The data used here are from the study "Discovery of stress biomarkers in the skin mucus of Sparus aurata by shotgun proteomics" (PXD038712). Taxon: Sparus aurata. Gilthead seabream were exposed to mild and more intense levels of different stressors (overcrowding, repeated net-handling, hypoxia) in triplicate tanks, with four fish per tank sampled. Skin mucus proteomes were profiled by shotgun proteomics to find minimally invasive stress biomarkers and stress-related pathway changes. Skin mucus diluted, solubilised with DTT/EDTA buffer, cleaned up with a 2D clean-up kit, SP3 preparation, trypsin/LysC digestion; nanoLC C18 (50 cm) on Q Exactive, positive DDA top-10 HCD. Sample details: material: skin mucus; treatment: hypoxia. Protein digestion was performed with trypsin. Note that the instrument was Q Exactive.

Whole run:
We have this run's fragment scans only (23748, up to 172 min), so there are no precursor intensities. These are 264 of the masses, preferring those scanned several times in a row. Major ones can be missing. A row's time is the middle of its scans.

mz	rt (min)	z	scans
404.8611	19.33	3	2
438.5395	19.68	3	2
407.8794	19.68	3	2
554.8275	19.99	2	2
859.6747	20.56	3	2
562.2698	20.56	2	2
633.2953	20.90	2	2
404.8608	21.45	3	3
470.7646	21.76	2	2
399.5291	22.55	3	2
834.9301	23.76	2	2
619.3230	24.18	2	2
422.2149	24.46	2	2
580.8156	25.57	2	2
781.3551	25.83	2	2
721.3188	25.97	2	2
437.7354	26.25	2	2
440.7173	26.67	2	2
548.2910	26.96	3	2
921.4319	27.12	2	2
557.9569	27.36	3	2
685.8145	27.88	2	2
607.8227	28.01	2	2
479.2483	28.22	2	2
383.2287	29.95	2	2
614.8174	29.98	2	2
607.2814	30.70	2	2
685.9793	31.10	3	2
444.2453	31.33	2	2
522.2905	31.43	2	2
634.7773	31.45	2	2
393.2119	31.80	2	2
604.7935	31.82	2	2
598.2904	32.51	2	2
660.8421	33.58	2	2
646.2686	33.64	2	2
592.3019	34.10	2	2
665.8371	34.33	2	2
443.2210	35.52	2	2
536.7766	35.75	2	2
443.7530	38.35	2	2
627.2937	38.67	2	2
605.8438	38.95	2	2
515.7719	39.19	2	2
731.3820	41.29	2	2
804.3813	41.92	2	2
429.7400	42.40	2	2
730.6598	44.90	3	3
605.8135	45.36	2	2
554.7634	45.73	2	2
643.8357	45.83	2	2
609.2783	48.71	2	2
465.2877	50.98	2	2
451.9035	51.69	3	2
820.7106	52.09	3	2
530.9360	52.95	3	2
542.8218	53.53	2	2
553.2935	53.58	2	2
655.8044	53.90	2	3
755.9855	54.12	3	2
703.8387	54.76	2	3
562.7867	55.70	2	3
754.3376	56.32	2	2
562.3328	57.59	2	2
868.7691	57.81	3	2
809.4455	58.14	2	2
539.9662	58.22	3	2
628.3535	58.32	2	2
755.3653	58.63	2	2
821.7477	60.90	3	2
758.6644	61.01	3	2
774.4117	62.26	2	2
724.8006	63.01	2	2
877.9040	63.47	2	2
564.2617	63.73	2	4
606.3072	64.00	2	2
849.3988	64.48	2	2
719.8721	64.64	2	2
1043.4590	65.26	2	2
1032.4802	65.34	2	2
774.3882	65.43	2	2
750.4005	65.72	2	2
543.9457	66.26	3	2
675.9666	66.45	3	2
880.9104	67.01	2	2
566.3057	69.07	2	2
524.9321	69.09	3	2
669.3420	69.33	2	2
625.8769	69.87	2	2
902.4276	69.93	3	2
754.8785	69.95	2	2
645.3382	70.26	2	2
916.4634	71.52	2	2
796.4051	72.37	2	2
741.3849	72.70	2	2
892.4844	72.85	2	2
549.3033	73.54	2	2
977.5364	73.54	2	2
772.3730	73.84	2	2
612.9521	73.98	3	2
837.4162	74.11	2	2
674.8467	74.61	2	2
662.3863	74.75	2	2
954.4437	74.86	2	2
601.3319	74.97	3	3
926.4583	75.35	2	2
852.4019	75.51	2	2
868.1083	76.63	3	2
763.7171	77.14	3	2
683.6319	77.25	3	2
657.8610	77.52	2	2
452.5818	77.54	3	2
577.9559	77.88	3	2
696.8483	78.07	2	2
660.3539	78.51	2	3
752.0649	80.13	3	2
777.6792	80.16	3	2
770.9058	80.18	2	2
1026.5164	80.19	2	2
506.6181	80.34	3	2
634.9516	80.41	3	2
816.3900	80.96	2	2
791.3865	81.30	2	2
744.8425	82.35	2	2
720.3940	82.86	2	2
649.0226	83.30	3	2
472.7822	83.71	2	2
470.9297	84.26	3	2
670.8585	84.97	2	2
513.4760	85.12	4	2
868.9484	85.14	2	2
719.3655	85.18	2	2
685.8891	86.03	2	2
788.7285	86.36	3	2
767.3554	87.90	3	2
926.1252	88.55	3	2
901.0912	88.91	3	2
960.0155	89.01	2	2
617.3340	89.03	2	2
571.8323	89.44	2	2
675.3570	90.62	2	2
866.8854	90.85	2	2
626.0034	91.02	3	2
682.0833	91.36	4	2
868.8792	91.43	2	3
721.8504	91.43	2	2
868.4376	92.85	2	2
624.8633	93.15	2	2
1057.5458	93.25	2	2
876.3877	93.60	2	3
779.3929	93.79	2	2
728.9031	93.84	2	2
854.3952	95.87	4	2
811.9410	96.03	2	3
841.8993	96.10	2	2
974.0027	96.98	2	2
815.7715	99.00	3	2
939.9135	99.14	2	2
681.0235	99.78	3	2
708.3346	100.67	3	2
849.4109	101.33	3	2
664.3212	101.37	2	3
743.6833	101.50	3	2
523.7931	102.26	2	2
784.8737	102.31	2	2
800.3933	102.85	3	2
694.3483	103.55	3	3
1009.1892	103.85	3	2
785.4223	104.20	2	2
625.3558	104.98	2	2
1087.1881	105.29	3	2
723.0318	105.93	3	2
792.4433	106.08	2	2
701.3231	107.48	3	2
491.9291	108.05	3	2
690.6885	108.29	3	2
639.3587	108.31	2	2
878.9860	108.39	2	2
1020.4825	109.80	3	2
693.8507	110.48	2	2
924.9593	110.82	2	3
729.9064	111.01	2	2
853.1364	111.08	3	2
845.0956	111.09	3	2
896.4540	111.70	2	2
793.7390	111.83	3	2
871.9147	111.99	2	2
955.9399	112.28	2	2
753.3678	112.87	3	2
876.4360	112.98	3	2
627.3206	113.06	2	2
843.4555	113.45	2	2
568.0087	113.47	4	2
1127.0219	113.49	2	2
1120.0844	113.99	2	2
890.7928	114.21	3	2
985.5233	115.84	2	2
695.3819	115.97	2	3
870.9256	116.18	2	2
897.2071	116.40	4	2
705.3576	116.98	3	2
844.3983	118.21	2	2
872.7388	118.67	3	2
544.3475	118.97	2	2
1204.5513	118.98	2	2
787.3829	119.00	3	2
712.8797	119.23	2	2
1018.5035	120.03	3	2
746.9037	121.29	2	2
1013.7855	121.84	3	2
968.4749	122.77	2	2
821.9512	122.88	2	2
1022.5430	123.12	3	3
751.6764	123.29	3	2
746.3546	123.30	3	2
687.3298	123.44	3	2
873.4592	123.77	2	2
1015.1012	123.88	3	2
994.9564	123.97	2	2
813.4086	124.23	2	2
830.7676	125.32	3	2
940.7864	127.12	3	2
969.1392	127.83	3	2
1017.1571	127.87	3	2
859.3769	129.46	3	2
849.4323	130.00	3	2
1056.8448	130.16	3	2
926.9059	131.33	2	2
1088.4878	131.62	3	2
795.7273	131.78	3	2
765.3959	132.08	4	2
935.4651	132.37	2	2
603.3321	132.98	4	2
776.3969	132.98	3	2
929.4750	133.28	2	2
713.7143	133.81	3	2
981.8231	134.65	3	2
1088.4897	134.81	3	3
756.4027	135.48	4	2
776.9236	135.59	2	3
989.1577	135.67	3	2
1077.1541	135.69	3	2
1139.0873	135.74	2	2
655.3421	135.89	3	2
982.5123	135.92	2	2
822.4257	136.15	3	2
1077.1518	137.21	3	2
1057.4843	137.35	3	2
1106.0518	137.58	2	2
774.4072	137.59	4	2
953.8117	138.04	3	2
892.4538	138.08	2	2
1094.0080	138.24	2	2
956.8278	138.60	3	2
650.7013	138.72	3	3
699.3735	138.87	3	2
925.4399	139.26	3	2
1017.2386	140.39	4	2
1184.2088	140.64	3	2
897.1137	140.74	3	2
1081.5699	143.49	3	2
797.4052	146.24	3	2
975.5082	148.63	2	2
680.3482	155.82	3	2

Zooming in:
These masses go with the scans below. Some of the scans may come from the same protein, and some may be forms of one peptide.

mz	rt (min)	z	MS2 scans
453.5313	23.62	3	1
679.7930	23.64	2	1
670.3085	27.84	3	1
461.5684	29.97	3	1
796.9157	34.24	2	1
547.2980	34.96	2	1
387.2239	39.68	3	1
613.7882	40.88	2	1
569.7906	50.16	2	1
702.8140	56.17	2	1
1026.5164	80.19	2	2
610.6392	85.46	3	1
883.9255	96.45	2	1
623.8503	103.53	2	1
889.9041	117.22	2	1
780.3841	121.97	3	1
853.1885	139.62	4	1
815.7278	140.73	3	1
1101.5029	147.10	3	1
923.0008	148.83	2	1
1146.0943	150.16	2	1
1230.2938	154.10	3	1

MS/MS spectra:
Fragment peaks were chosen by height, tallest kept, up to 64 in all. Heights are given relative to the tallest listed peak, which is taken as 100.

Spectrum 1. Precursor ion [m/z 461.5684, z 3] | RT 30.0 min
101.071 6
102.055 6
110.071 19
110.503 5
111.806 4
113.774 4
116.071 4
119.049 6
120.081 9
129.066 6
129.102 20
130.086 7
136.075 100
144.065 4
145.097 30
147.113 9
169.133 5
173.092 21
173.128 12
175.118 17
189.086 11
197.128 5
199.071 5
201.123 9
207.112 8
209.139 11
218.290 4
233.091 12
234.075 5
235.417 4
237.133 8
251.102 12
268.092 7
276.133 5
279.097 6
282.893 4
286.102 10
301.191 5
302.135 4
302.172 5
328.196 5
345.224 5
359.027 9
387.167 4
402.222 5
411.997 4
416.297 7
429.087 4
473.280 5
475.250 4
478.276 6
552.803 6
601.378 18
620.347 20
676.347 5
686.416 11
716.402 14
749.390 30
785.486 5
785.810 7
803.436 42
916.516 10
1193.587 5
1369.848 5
Top hit: YDTSLSDGQLRK
Confidence: 0.99
Alternative assignments: none
From: GDP-L-fucose synthase (GFUS, A0A671UWY8)
Explained peaks: {"101.071": "Imm-Q", "129.102": "y(1)-H2O", "130.086": "y(1)-NH3", "136.075": "Imm-Y", "147.113": "y(1)", "251.102": "a(2)", "279.097": "b(2)", "301.191": "y(5)(2+)", "302.172": "int(TSL)", "402.222": "y(7)(2+)", "416.297": "y(3)", "552.803": "y(10)(2+)", "601.378": "y(5)", "716.402": "y(6)", "803.436": "y(7)", "916.516": "y(8)"}

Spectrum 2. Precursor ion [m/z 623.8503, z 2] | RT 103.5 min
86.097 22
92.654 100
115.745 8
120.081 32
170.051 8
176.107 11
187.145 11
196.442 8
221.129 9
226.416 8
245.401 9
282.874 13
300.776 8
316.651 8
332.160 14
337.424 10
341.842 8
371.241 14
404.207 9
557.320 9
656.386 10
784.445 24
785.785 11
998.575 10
Top hit: FTTLQVWPVR
Confidence: 0.99
Alternative assignments: none
From: H(+)-transporting two-sector ATPase (ATP6V1A, A0A671TRX5)
Explained peaks: {"86.097": "Imm-L/I", "120.081": "Imm-F", "221.129": "a(2)", "332.160": "b(3)-H2O", "371.241": "y(3)", "557.320": "y(4)", "656.386": "y(5)", "784.445": "y(6)", "998.575": "y(8)"}

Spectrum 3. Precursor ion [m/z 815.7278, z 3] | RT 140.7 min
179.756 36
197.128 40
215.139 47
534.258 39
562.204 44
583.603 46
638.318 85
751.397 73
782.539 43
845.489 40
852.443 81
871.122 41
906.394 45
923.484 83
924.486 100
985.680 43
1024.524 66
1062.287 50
Top hit: LTSEDETFLAENATATLSQFEK
Confidence: 0.90
Alternative assignments: none
From: Leucine zipper and CTNNBIP1 domain containing (LZIC, A0A671UQC6)
Explained peaks: {"197.128": "b(2)-H2O", "215.139": "b(2)", "534.258": "y(4)-NH3", "638.318": "y(5)", "751.397": "y(6)", "852.443": "y(7)", "923.484": "y(8)", "1024.524": "y(9)"}

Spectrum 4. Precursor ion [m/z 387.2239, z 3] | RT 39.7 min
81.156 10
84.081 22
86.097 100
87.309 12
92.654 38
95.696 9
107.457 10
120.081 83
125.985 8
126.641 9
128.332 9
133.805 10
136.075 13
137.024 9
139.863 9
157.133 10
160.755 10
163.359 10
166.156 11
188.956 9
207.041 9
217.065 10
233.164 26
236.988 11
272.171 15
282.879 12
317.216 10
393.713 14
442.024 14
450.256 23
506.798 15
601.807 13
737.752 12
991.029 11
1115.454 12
Top hit: FILATGERPR
Confidence: 0.90
Alternative assignments: none
From: thioredoxin-disulfide reductase (NADPH) (TXNRD3, A0A671V0E3)
Explained peaks: {"86.097": "Imm-L/I", "120.081": "Imm-F", "233.164": "a(2)", "272.171": "y(2)", "393.713": "y(7)(2+)", "450.256": "y(8)(2+)", "506.798": "y(9)(2+)"}

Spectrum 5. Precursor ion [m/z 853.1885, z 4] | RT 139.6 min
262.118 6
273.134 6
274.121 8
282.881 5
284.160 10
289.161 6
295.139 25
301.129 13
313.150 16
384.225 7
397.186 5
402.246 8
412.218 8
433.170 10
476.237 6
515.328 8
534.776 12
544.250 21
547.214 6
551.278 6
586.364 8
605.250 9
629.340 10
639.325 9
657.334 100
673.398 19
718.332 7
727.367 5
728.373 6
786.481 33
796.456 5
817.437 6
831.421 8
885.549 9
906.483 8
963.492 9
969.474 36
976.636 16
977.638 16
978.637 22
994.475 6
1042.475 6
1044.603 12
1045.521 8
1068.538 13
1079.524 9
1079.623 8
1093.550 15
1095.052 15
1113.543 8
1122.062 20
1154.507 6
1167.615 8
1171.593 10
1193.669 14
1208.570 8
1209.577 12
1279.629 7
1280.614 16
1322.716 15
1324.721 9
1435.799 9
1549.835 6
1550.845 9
Top hit: HYTAAIPTNVVGPYDNFNIENGHVLSALINR
Confidence: 0.99
Alternative assignments: none
From: GDP-L-fucose synthase (GFUS, A0A671UWY8)
Explained peaks: {"262.118": "int(NF)", "273.134": "a(2)", "289.161": "y(2)", "295.139": "int(PTN-H2O)", "301.129": "b(2)", "313.150": "int(PTN)", "402.246": "y(3)", "412.218": "int(PTNV)", "433.170": "int(GPYD)", "476.237": "b(9)-H2O(2+)", "515.328": "y(4)", "534.776": "b(10)(2+)", "544.250": "b(5)", "586.364": "y(5)", "629.340": "a(6)", "639.325": "b(6)-H2O", "657.334": "b(6)", "673.398": "y(6)", "786.481": "y(7)", "885.549": "y(8)", "963.492": "y(17)(2+)", "969.474": "b(9)", "1068.538": "b(10)", "1079.623": "y(10)", "1093.550": "y(19)(2+)", "1113.543": "y(20)-NH3(2+)", "1122.062": "y(20)(2+)", "1167.615": "b(11)", "1171.593": "y(21)(2+)", "1193.669": "y(11)", "1322.716": "y(12)", "1435.799": "y(13)", "1549.835": "y(14)", "1550.845": "y(14)+i"}

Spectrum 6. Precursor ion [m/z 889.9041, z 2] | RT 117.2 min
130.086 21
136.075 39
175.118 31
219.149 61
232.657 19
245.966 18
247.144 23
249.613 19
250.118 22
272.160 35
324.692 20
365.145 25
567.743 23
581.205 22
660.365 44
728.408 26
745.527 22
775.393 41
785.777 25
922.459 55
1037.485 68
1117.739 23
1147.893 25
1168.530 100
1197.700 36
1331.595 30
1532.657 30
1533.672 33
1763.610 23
Top hit: VFSNYMDFDESGVLR
Confidence: 0.99
Alternative assignments: none
From: 5'-nucleotidase (NT5C3B, A0A671XPD1)
Explained peaks: {"136.075": "Imm-Y", "175.118": "y(1)", "219.149": "a(2)", "247.144": "b(2)", "365.145": "int(SNY)", "660.365": "y(6)", "775.393": "y(7)", "922.459": "y(8)", "1037.485": "y(9)", "1168.530": "y(10)", "1331.595": "y(11)", "1532.657": "y(13)", "1533.672": "y(13)+i"}

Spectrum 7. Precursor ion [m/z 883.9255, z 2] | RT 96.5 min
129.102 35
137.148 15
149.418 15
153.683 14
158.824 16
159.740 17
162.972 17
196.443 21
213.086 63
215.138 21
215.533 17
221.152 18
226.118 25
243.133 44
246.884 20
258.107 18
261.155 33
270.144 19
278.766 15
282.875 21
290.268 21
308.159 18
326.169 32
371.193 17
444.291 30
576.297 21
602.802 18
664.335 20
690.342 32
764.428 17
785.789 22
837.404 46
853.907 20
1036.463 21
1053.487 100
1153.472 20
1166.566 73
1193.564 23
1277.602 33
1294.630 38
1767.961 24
Top hit: ETLEQLSEFNDSLNK
Confidence: 0.99
Alternative assignments: none
From: Leucine zipper and CTNNBIP1 domain containing (LZIC, A0A671UQC6)
Explained peaks: {"129.102": "y(1)-H2O", "213.086": "b(2)-H2O", "215.138": "int(TL)", "243.133": "int(LE)", "258.107": "int(EQ)", "261.155": "y(2)", "326.169": "b(3)-H2O", "371.193": "int(LEQ)", "576.297": "y(5)", "690.342": "y(6)", "837.404": "y(7)", "1036.463": "y(9)-NH3", "1053.487": "y(9)", "1166.566": "y(10)", "1277.602": "y(11)-NH3", "1294.630": "y(11)"}

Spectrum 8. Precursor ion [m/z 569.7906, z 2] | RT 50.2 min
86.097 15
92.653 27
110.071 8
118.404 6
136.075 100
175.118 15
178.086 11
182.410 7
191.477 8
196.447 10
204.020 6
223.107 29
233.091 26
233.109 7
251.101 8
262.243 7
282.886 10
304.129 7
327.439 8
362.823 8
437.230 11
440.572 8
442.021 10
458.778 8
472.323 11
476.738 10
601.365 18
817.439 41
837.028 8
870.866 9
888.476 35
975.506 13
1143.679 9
Top hit: YSASEEALLR
Confidence: 0.99
Alternative assignments: none
From: NACHT domain-containing protein (A0A671WF72)
Explained peaks: {"86.097": "Imm-L/I", "136.075": "Imm-Y", "175.118": "y(1)", "223.107": "a(2)", "233.091": "b(2)-H2O", "251.101": "b(2)", "304.129": "b(3)-H2O", "472.323": "y(4)", "601.365": "y(5)", "817.439": "y(7)", "888.476": "y(8)", "975.506": "y(9)"}

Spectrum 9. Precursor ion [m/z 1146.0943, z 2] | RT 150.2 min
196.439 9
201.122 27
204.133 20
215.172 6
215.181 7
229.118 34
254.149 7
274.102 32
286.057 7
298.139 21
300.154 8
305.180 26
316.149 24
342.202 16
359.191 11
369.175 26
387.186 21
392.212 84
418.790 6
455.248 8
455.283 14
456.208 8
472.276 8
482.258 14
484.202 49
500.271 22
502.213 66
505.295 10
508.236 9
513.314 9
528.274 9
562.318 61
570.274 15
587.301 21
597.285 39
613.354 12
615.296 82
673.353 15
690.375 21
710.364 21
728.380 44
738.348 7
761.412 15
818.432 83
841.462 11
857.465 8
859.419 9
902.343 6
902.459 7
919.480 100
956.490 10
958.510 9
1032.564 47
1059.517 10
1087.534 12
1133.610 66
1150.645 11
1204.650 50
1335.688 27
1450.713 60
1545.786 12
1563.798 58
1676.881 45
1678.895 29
Top hit: DLSADIILDMATLTGAQGISTGK
Confidence: 0.99
Alternative assignments: none
From: Aminopeptidase like 1 (NPEPL1, A0A671YI76)
Explained peaks: {"201.122": "a(2)", "204.133": "y(2)", "229.118": "b(2)", "274.102": "int(SAD)", "298.139": "b(3)-H2O", "300.154": "int(ADI)", "305.180": "y(3)", "316.149": "b(3)", "342.202": "int(DII)", "359.191": "a(4)", "369.175": "b(4)-H2O", "387.186": "b(4)", "392.212": "y(4)", "455.283": "int(DIIL)", "484.202": "b(5)-H2O", "502.213": "b(5)", "505.295": "y(5)", "562.318": "y(6)", "587.301": "a(6)", "597.285": "b(6)-H2O", "615.296": "b(6)", "673.353": "y(7)-NH3", "690.375": "y(7)", "710.364": "b(7)-H2O", "728.380": "b(7)", "761.412": "y(8)", "818.432": "y(9)", "841.462": "b(8)", "902.459": "y(10)-NH3", "919.480": "y(10)", "956.490": "b(9)", "1032.564": "y(11)", "1087.534": "b(10)", "1133.610": "y(12)", "1204.650": "y(13)", "1335.688": "y(14)", "1450.713": "y(15)", "1545.786": "y(16)-H2O", "1563.798": "y(16)", "1676.881": "y(17)"}

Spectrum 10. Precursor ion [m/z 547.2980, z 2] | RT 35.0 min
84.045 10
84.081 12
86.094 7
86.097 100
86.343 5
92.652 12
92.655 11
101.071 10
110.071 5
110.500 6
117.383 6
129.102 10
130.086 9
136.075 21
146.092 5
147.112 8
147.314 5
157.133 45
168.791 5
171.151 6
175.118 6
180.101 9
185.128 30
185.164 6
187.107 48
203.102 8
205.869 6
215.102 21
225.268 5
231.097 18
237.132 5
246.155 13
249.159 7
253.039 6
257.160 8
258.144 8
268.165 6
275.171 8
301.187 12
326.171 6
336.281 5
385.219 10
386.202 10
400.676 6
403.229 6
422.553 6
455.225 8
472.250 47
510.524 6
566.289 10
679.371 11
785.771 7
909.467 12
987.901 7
Top hit: LATELYQQK
Confidence: 0.99
Alternative assignments: none
From: glutamine--fructose-6-phosphate transaminase (isomerizing) (GFPT1, A0A671UJ77)
Explained peaks: {"84.045": "Imm-E-H2O", "84.081": "Imm-K-NH3", "86.097": "Imm-L/I", "101.071": "Imm-Q", "129.102": "y(1)-H2O", "130.086": "y(1)-NH3", "136.075": "Imm-Y", "147.112": "y(1)", "157.133": "a(2)", "185.128": "b(2)", "203.102": "int(TE-CO)", "231.097": "int(TE)", "257.160": "y(2)-H2O", "258.144": "y(2)-NH3", "268.165": "b(3)-H2O", "275.171": "y(2)", "385.219": "y(3)-H2O", "386.202": "y(3)-NH3", "403.229": "y(3)", "566.289": "y(4)", "679.371": "y(5)", "909.467": "y(7)"}

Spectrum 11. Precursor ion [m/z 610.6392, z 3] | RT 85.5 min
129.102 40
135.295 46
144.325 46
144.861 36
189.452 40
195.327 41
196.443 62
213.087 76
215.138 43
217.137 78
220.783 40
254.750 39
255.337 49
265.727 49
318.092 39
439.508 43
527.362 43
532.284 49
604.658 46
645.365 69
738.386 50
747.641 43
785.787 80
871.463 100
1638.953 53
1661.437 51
Top hit: VIGSDPDFQPELAAAGSR
Confidence: 0.60
Alternative assignments: none
From: Thioredoxin-like 1 (TXNL1, A0A671V7N9), if the peptide is right
Explained peaks: {"532.284": "y(6)", "645.365": "y(7)", "871.463": "y(9)"}

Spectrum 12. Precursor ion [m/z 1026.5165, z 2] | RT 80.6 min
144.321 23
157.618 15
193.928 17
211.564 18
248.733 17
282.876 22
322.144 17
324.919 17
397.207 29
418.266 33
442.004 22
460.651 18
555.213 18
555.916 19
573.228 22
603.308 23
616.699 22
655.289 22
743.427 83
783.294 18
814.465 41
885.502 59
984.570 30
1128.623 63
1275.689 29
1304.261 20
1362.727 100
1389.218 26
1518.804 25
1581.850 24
Top hit: ASSSSGGGVSFGSVAAPEVATVK
Confidence: 0.90
Alternative assignments: none
From: Keratin, type II cytoskeletal 8-like (LOC115583920, A0A671XHD7) (or a close relative)
Explained peaks: {"397.207": "int(APEV)", "418.266": "y(4)", "573.228": "b(8)-H2O", "743.427": "y(7)", "814.465": "y(8)", "885.502": "y(9)", "984.570": "y(10)", "1128.623": "y(12)", "1275.689": "y(13)", "1362.727": "y(14)", "1518.804": "y(16)"}

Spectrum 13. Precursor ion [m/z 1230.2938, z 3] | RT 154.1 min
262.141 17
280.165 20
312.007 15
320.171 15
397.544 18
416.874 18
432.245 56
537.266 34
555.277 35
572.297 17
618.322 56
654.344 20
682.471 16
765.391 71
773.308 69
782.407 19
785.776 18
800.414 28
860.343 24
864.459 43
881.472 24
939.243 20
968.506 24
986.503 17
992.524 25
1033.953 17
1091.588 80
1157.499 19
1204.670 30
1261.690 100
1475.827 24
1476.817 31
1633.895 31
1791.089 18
Top hit: EGSVSIVGAVSPPGGDFSDPVTSATLGIVQVFWGLDK
Confidence: 0.90
Alternative assignments: none
From: H(+)-transporting two-sector ATPase (ATP6V1A, A0A671TRX5)
Explained peaks: {"262.141": "y(2)", "432.245": "y(4)", "555.277": "b(6)-H2O", "618.322": "y(5)", "654.344": "b(7)-H2O", "765.391": "y(6)", "782.407": "b(9)-H2O", "800.414": "b(9)", "864.459": "y(7)", "881.472": "b(10)-H2O", "968.506": "b(11)-H2O", "992.524": "y(8)", "1091.588": "y(9)", "1204.670": "y(10)", "1261.690": "y(11)", "1475.827": "y(13)", "1633.895": "y(15)"}

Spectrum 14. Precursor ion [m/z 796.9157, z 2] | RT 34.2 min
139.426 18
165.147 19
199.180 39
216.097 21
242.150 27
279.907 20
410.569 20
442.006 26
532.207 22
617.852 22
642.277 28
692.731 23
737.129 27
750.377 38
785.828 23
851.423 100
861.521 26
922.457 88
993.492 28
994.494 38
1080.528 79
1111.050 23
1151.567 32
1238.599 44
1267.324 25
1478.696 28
Top hit: LLQSASAATAATASSSR
Confidence: 0.90
Alternative assignments: none
From: Lamin A (LMNA, A0A671W445)
Explained peaks: {"199.180": "a(2)", "216.097": "int(QS)", "242.150": "int(LQ)", "750.377": "y(8)", "851.423": "y(9)", "922.457": "y(10)", "993.492": "y(11)", "1080.528": "y(12)", "1151.567": "y(13)", "1238.599": "y(14)"}

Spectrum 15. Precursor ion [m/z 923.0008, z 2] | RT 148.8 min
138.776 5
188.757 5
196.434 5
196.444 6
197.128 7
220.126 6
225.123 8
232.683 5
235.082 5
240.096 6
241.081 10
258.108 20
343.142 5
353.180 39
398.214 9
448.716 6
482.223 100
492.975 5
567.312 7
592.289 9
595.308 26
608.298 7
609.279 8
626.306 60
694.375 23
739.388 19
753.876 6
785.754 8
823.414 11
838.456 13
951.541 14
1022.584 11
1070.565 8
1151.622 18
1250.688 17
Top hit: [Gln->pyro-Glu]-QIQELVEAIVLPMNHK
Confidence: 0.99
Alternative assignments: none
From: Proteasome 26S subunit, ATPase 3 (PSMC3, A0A671U207)
Explained peaks: {"197.128": "a(2)", "225.123": "b(2)", "240.096": "int(QE-H2O)", "258.108": "int(QE)", "343.142": "int(PMN)", "353.180": "b(3)", "398.214": "y(3)", "482.223": "b(4)", "567.312": "y(10)-H2O(2+)", "595.308": "b(5)", "609.279": "y(5)-NH3", "626.306": "y(5)", "694.375": "b(6)", "739.388": "y(6)", "823.414": "b(7)", "838.456": "y(7)", "951.541": "y(8)", "1022.584": "y(9)", "1151.622": "y(10)", "1250.688": "y(11)"}

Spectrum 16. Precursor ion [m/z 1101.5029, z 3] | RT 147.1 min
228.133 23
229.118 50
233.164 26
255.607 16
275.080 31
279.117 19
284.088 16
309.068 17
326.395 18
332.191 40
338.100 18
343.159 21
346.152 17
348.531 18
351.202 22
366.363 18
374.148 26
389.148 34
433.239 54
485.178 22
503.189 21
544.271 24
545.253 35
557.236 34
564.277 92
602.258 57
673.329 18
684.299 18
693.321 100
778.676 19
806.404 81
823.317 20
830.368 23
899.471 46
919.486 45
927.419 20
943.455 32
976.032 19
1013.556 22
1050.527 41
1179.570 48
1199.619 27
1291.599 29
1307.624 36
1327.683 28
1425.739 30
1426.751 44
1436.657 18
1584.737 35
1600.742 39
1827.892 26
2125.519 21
Top hit: VEC[Carbamidomethyl]NVVELDLMEEGTNYQEMLLEMTGQK
Confidence: 0.99
Alternative assignments: none
From: thioredoxin-disulfide reductase (NADPH) (TXNRD3, A0A671V0E3)
Explained peaks: {"229.118": "b(2)", "275.080": "int(C[Carbamidomethyl]N)", "332.191": "y(3)", "374.148": "int(C[Carbamidomethyl]NV)", "389.148": "b(3)", "433.239": "y(4)", "485.178": "b(4)-H2O", "503.189": "b(4)", "564.277": "y(5)", "602.258": "b(5)", "684.299": "b(6)-NH3", "693.321": "y(6)", "806.404": "y(7)", "830.368": "b(7)", "919.486": "y(8)", "927.419": "y(16)-H2O(2+)", "943.455": "b(8)", "1050.527": "y(9)", "1179.570": "y(10)", "1307.624": "y(11)", "1584.737": "y(13)"}

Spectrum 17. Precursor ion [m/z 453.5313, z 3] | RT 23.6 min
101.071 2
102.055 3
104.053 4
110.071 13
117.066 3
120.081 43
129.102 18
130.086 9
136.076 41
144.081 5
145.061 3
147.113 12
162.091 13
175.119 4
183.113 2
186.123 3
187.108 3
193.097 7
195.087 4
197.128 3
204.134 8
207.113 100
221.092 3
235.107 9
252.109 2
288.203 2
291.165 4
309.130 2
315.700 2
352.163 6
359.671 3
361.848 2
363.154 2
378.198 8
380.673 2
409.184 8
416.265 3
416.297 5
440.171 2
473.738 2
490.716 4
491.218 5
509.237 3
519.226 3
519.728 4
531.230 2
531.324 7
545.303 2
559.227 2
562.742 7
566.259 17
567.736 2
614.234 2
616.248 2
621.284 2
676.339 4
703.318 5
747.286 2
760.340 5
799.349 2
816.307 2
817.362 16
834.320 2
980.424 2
Top hit: SFSGYGGHGMSSGK
Confidence: 0.99
Alternative assignments: none
From: Keratin, type II cytoskeletal 8-like (LOC115583920, A0A671XHD7) (or a close relative)
Explained peaks: {"104.053": "Imm-M", "110.071": "Imm-H", "117.066": "int(SG-CO)", "120.081": "Imm-F", "129.102": "y(1)-H2O", "130.086": "y(1)-NH3", "136.076": "Imm-Y", "145.061": "int(SG)", "147.113": "y(1)", "186.123": "y(2)-H2O", "187.108": "y(2)-NH3", "193.097": "int(GY-CO)", "195.087": "int(GH)", "204.134": "y(2)", "207.113": "a(2)", "221.092": "int(GY)", "235.107": "b(2)", "252.109": "int(GGH)", "291.165": "y(3)", "309.130": "int(GGHG)", "352.163": "y(7)(2+)", "378.198": "y(4)", "380.673": "y(8)(2+)", "409.184": "y(9)(2+)", "490.716": "y(10)(2+)", "509.237": "y(5)", "519.226": "y(11)(2+)", "519.728": "y(11)(2+)+i", "562.742": "y(12)(2+)", "566.259": "y(6)", "703.318": "y(7)", "760.340": "y(8)", "799.349": "y(9)-H2O", "817.362": "y(9)", "980.424": "y(10)"}

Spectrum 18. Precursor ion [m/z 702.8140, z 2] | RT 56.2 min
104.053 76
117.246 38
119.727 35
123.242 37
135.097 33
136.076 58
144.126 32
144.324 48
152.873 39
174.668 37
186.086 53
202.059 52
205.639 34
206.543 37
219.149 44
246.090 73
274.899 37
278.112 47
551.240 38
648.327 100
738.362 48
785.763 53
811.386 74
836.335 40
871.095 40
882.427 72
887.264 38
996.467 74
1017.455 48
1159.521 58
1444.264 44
Top hit: MNYNAYGLESSR
Confidence: 0.90
Alternative assignments: none
From: Keratin, type II cytoskeletal 8-like (LOC115583920, A0A671XHD7) (or a close relative)
Explained peaks: {"104.053": "Imm-M", "136.076": "Imm-Y", "246.090": "b(2)", "648.327": "y(6)", "811.386": "y(7)", "882.427": "y(8)", "996.467": "y(9)", "1159.521": "y(10)"}

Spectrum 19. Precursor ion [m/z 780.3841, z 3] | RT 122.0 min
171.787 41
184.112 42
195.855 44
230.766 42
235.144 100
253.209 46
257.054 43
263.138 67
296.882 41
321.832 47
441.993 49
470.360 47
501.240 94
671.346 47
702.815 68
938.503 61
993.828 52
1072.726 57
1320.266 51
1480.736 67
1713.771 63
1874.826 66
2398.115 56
Top hit: YVLSQMHPMWQGPLAVPGGDR
Confidence: 0.90
Alternative assignments: none
From: Carbonic anhydrase (CA5B, A0A671UV44)
Explained peaks: {"235.144": "a(2)", "263.138": "b(2)", "501.240": "y(5)", "671.346": "y(7)", "938.503": "y(10)", "1480.736": "y(14)"}

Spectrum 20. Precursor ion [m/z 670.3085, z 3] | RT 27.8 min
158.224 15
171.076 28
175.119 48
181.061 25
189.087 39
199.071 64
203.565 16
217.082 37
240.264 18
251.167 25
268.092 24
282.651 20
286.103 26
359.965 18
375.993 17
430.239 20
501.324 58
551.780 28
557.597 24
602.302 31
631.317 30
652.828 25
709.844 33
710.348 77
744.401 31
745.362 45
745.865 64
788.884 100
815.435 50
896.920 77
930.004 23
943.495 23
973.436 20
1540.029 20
Top hit: NSAC[Carbamidomethyl]SAISSTSSSNHKASGR
Confidence: 0.60
Alternative assignments: none
From: HTH psq-type domain-containing protein (lcorl, A0A671X8P9), if the peptide is right
Explained peaks: {"175.119": "y(1)", "709.844": "y(14)(2+)", "745.362": "y(15)(2+)", "745.865": "y(15)(2+)+i", "788.884": "y(16)(2+)"}

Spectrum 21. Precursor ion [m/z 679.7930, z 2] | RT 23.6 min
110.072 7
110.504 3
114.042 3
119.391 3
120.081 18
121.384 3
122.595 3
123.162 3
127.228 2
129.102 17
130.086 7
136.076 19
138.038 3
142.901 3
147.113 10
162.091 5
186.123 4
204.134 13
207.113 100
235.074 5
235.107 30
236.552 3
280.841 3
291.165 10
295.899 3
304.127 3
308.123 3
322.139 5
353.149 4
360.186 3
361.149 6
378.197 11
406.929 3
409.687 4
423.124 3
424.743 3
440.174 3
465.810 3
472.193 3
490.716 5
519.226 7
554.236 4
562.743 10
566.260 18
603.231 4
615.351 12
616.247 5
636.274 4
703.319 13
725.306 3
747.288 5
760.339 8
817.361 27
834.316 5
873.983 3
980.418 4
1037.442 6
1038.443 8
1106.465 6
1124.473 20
Same neutral mass as scan 17, in a different charge state and at about the same time. Recurring here: scan 17's y(6), y(7), y(8), y(9), y(10), y(10)(2+), y(11)(2+) and y(12)(2+).
Top hit: SFSGYGGHGMSSGK
Confidence: 0.99
Alternative assignments: none
From: Keratin, type II cytoskeletal 8-like (LOC115583920, A0A671XHD7) (or a close relative)
Explained peaks: {"110.072": "Imm-H", "120.081": "Imm-F", "129.102": "y(1)-H2O", "130.086": "y(1)-NH3", "136.076": "Imm-Y", "147.113": "y(1)", "186.123": "y(2)-H2O", "204.134": "y(2)", "207.113": "a(2)", "235.107": "b(2)", "291.165": "y(3)", "304.127": "b(3)-H2O", "308.123": "int(SGY)", "322.139": "b(3)", "360.186": "y(4)-H2O", "361.149": "b(4)-H2O", "378.197": "y(4)", "490.716": "y(10)(2+)", "519.226": "y(11)(2+)", "562.743": "y(12)(2+)", "566.260": "y(6)", "636.274": "y(13)(2+)", "703.319": "y(7)", "760.339": "y(8)", "817.361": "y(9)", "980.418": "y(10)", "1037.442": "y(11)", "1106.465": "y(12)-H2O", "1124.473": "y(12)"}

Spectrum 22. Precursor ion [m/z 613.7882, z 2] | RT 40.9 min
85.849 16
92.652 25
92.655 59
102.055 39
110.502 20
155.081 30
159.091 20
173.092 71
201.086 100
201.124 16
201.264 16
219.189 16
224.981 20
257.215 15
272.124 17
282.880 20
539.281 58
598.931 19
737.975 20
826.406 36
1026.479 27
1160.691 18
Top hit: AEAETWYQTK
Confidence: 0.90
Alternative assignments: none
From: Keratin, type II cytoskeletal 8-like (LOC115583920, A0A671XHD7) (or a close relative)
Explained peaks: {"102.055": "Imm-E", "159.091": "Imm-W", "173.092": "a(2)", "201.086": "b(2)", "272.124": "b(3)", "539.281": "y(4)", "826.406": "y(6)", "1026.479": "y(8)"}

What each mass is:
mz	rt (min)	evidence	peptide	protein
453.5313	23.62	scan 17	SFSGYGGHGMSSGK	Keratin, type II cytoskeletal 8-like (A0A671XHD7) (or a close relative)
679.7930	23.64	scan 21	SFSGYGGHGMSSGK	Keratin, type II cytoskeletal 8-like (A0A671XHD7) (or a close relative)
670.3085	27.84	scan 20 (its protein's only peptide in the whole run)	NSAC[Carbamidomethyl]SAISSTSSSNHKASGR (uncertain)	lcorl, if the peptide is right (rests on one peptide)
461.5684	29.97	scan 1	YDTSLSDGQLRK	GFUS
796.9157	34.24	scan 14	LLQSASAATAATASSSR	LMNA
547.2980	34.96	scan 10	LATELYQQK	GFPT1
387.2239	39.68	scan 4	FILATGERPR	TXNRD3
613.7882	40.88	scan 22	AEAETWYQTK	Keratin, type II cytoskeletal 8-like (A0A671XHD7) (or a close relative)
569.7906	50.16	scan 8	YSASEEALLR	NACHT domain-containing protein (A0A671WF72)
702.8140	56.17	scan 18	MNYNAYGLESSR	Keratin, type II cytoskeletal 8-like (A0A671XHD7) (or a close relative)
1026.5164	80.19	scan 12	ASSSSGGGVSFGSVAAPEVATVK	Keratin, type II cytoskeletal 8-like (A0A671XHD7) (or a close relative)
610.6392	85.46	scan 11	VIGSDPDFQPELAAAGSR (uncertain)	TXNL1, if the peptide is right
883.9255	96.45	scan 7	ETLEQLSEFNDSLNK	LZIC
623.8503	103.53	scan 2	FTTLQVWPVR	ATP6V1A
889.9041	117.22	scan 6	VFSNYMDFDESGVLR	NT5C3B
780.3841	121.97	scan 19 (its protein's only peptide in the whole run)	YVLSQMHPMWQGPLAVPGGDR	CA5B (rests on one peptide)
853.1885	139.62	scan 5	HYTAAIPTNVVGPYDNFNIENGHVLSALINR	GFUS
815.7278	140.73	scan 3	LTSEDETFLAENATATLSQFEK	LZIC
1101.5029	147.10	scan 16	VEC[Carbamidomethyl]NVVELDLMEEGTNYQEMLLEMTGQK	TXNRD3
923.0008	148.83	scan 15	[Gln->pyro-Glu]-QIQELVEAIVLPMNHK	PSMC3
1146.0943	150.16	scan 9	DLSADIILDMATLTGAQGISTGK	NPEPL1
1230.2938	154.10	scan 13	EGSVSIVGAVSPPGGDFSDPVTSATLGIVQVFWGLDK	ATP6V1A

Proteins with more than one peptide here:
- Scans 1 and 5: 2 peptides of GDP-L-fucose synthase (GFUS, A0A671UWY8). These scans cover residues 167-197 and 274-285 of its 324 residues.
- Scans 2 and 13: 2 peptides of H(+)-transporting two-sector ATPase (ATP6V1A, A0A671TRX5). These scans cover residues 205-214 and 403-439 of its 619 residues.
- Scans 3 and 7: 2 peptides of Leucine zipper and CTNNBIP1 domain containing (LZIC, A0A671UQC6). These scans cover residues 48-62 and 145-166 of its 189 residues.
- Scans 4 and 16: 2 peptides of thioredoxin-disulfide reductase (NADPH) (TXNRD3, A0A671V0E3). These scans cover residues 49-76 and 260-269 of its 602 residues.
- Scans 12, 17, 18, 21 and 22: 4 peptides of Keratin, type II cytoskeletal 8-like (LOC115583920, A0A671XHD7). These scans cover residues 54-67, 345-354, 485-496 and 510-532 of its 613 residues.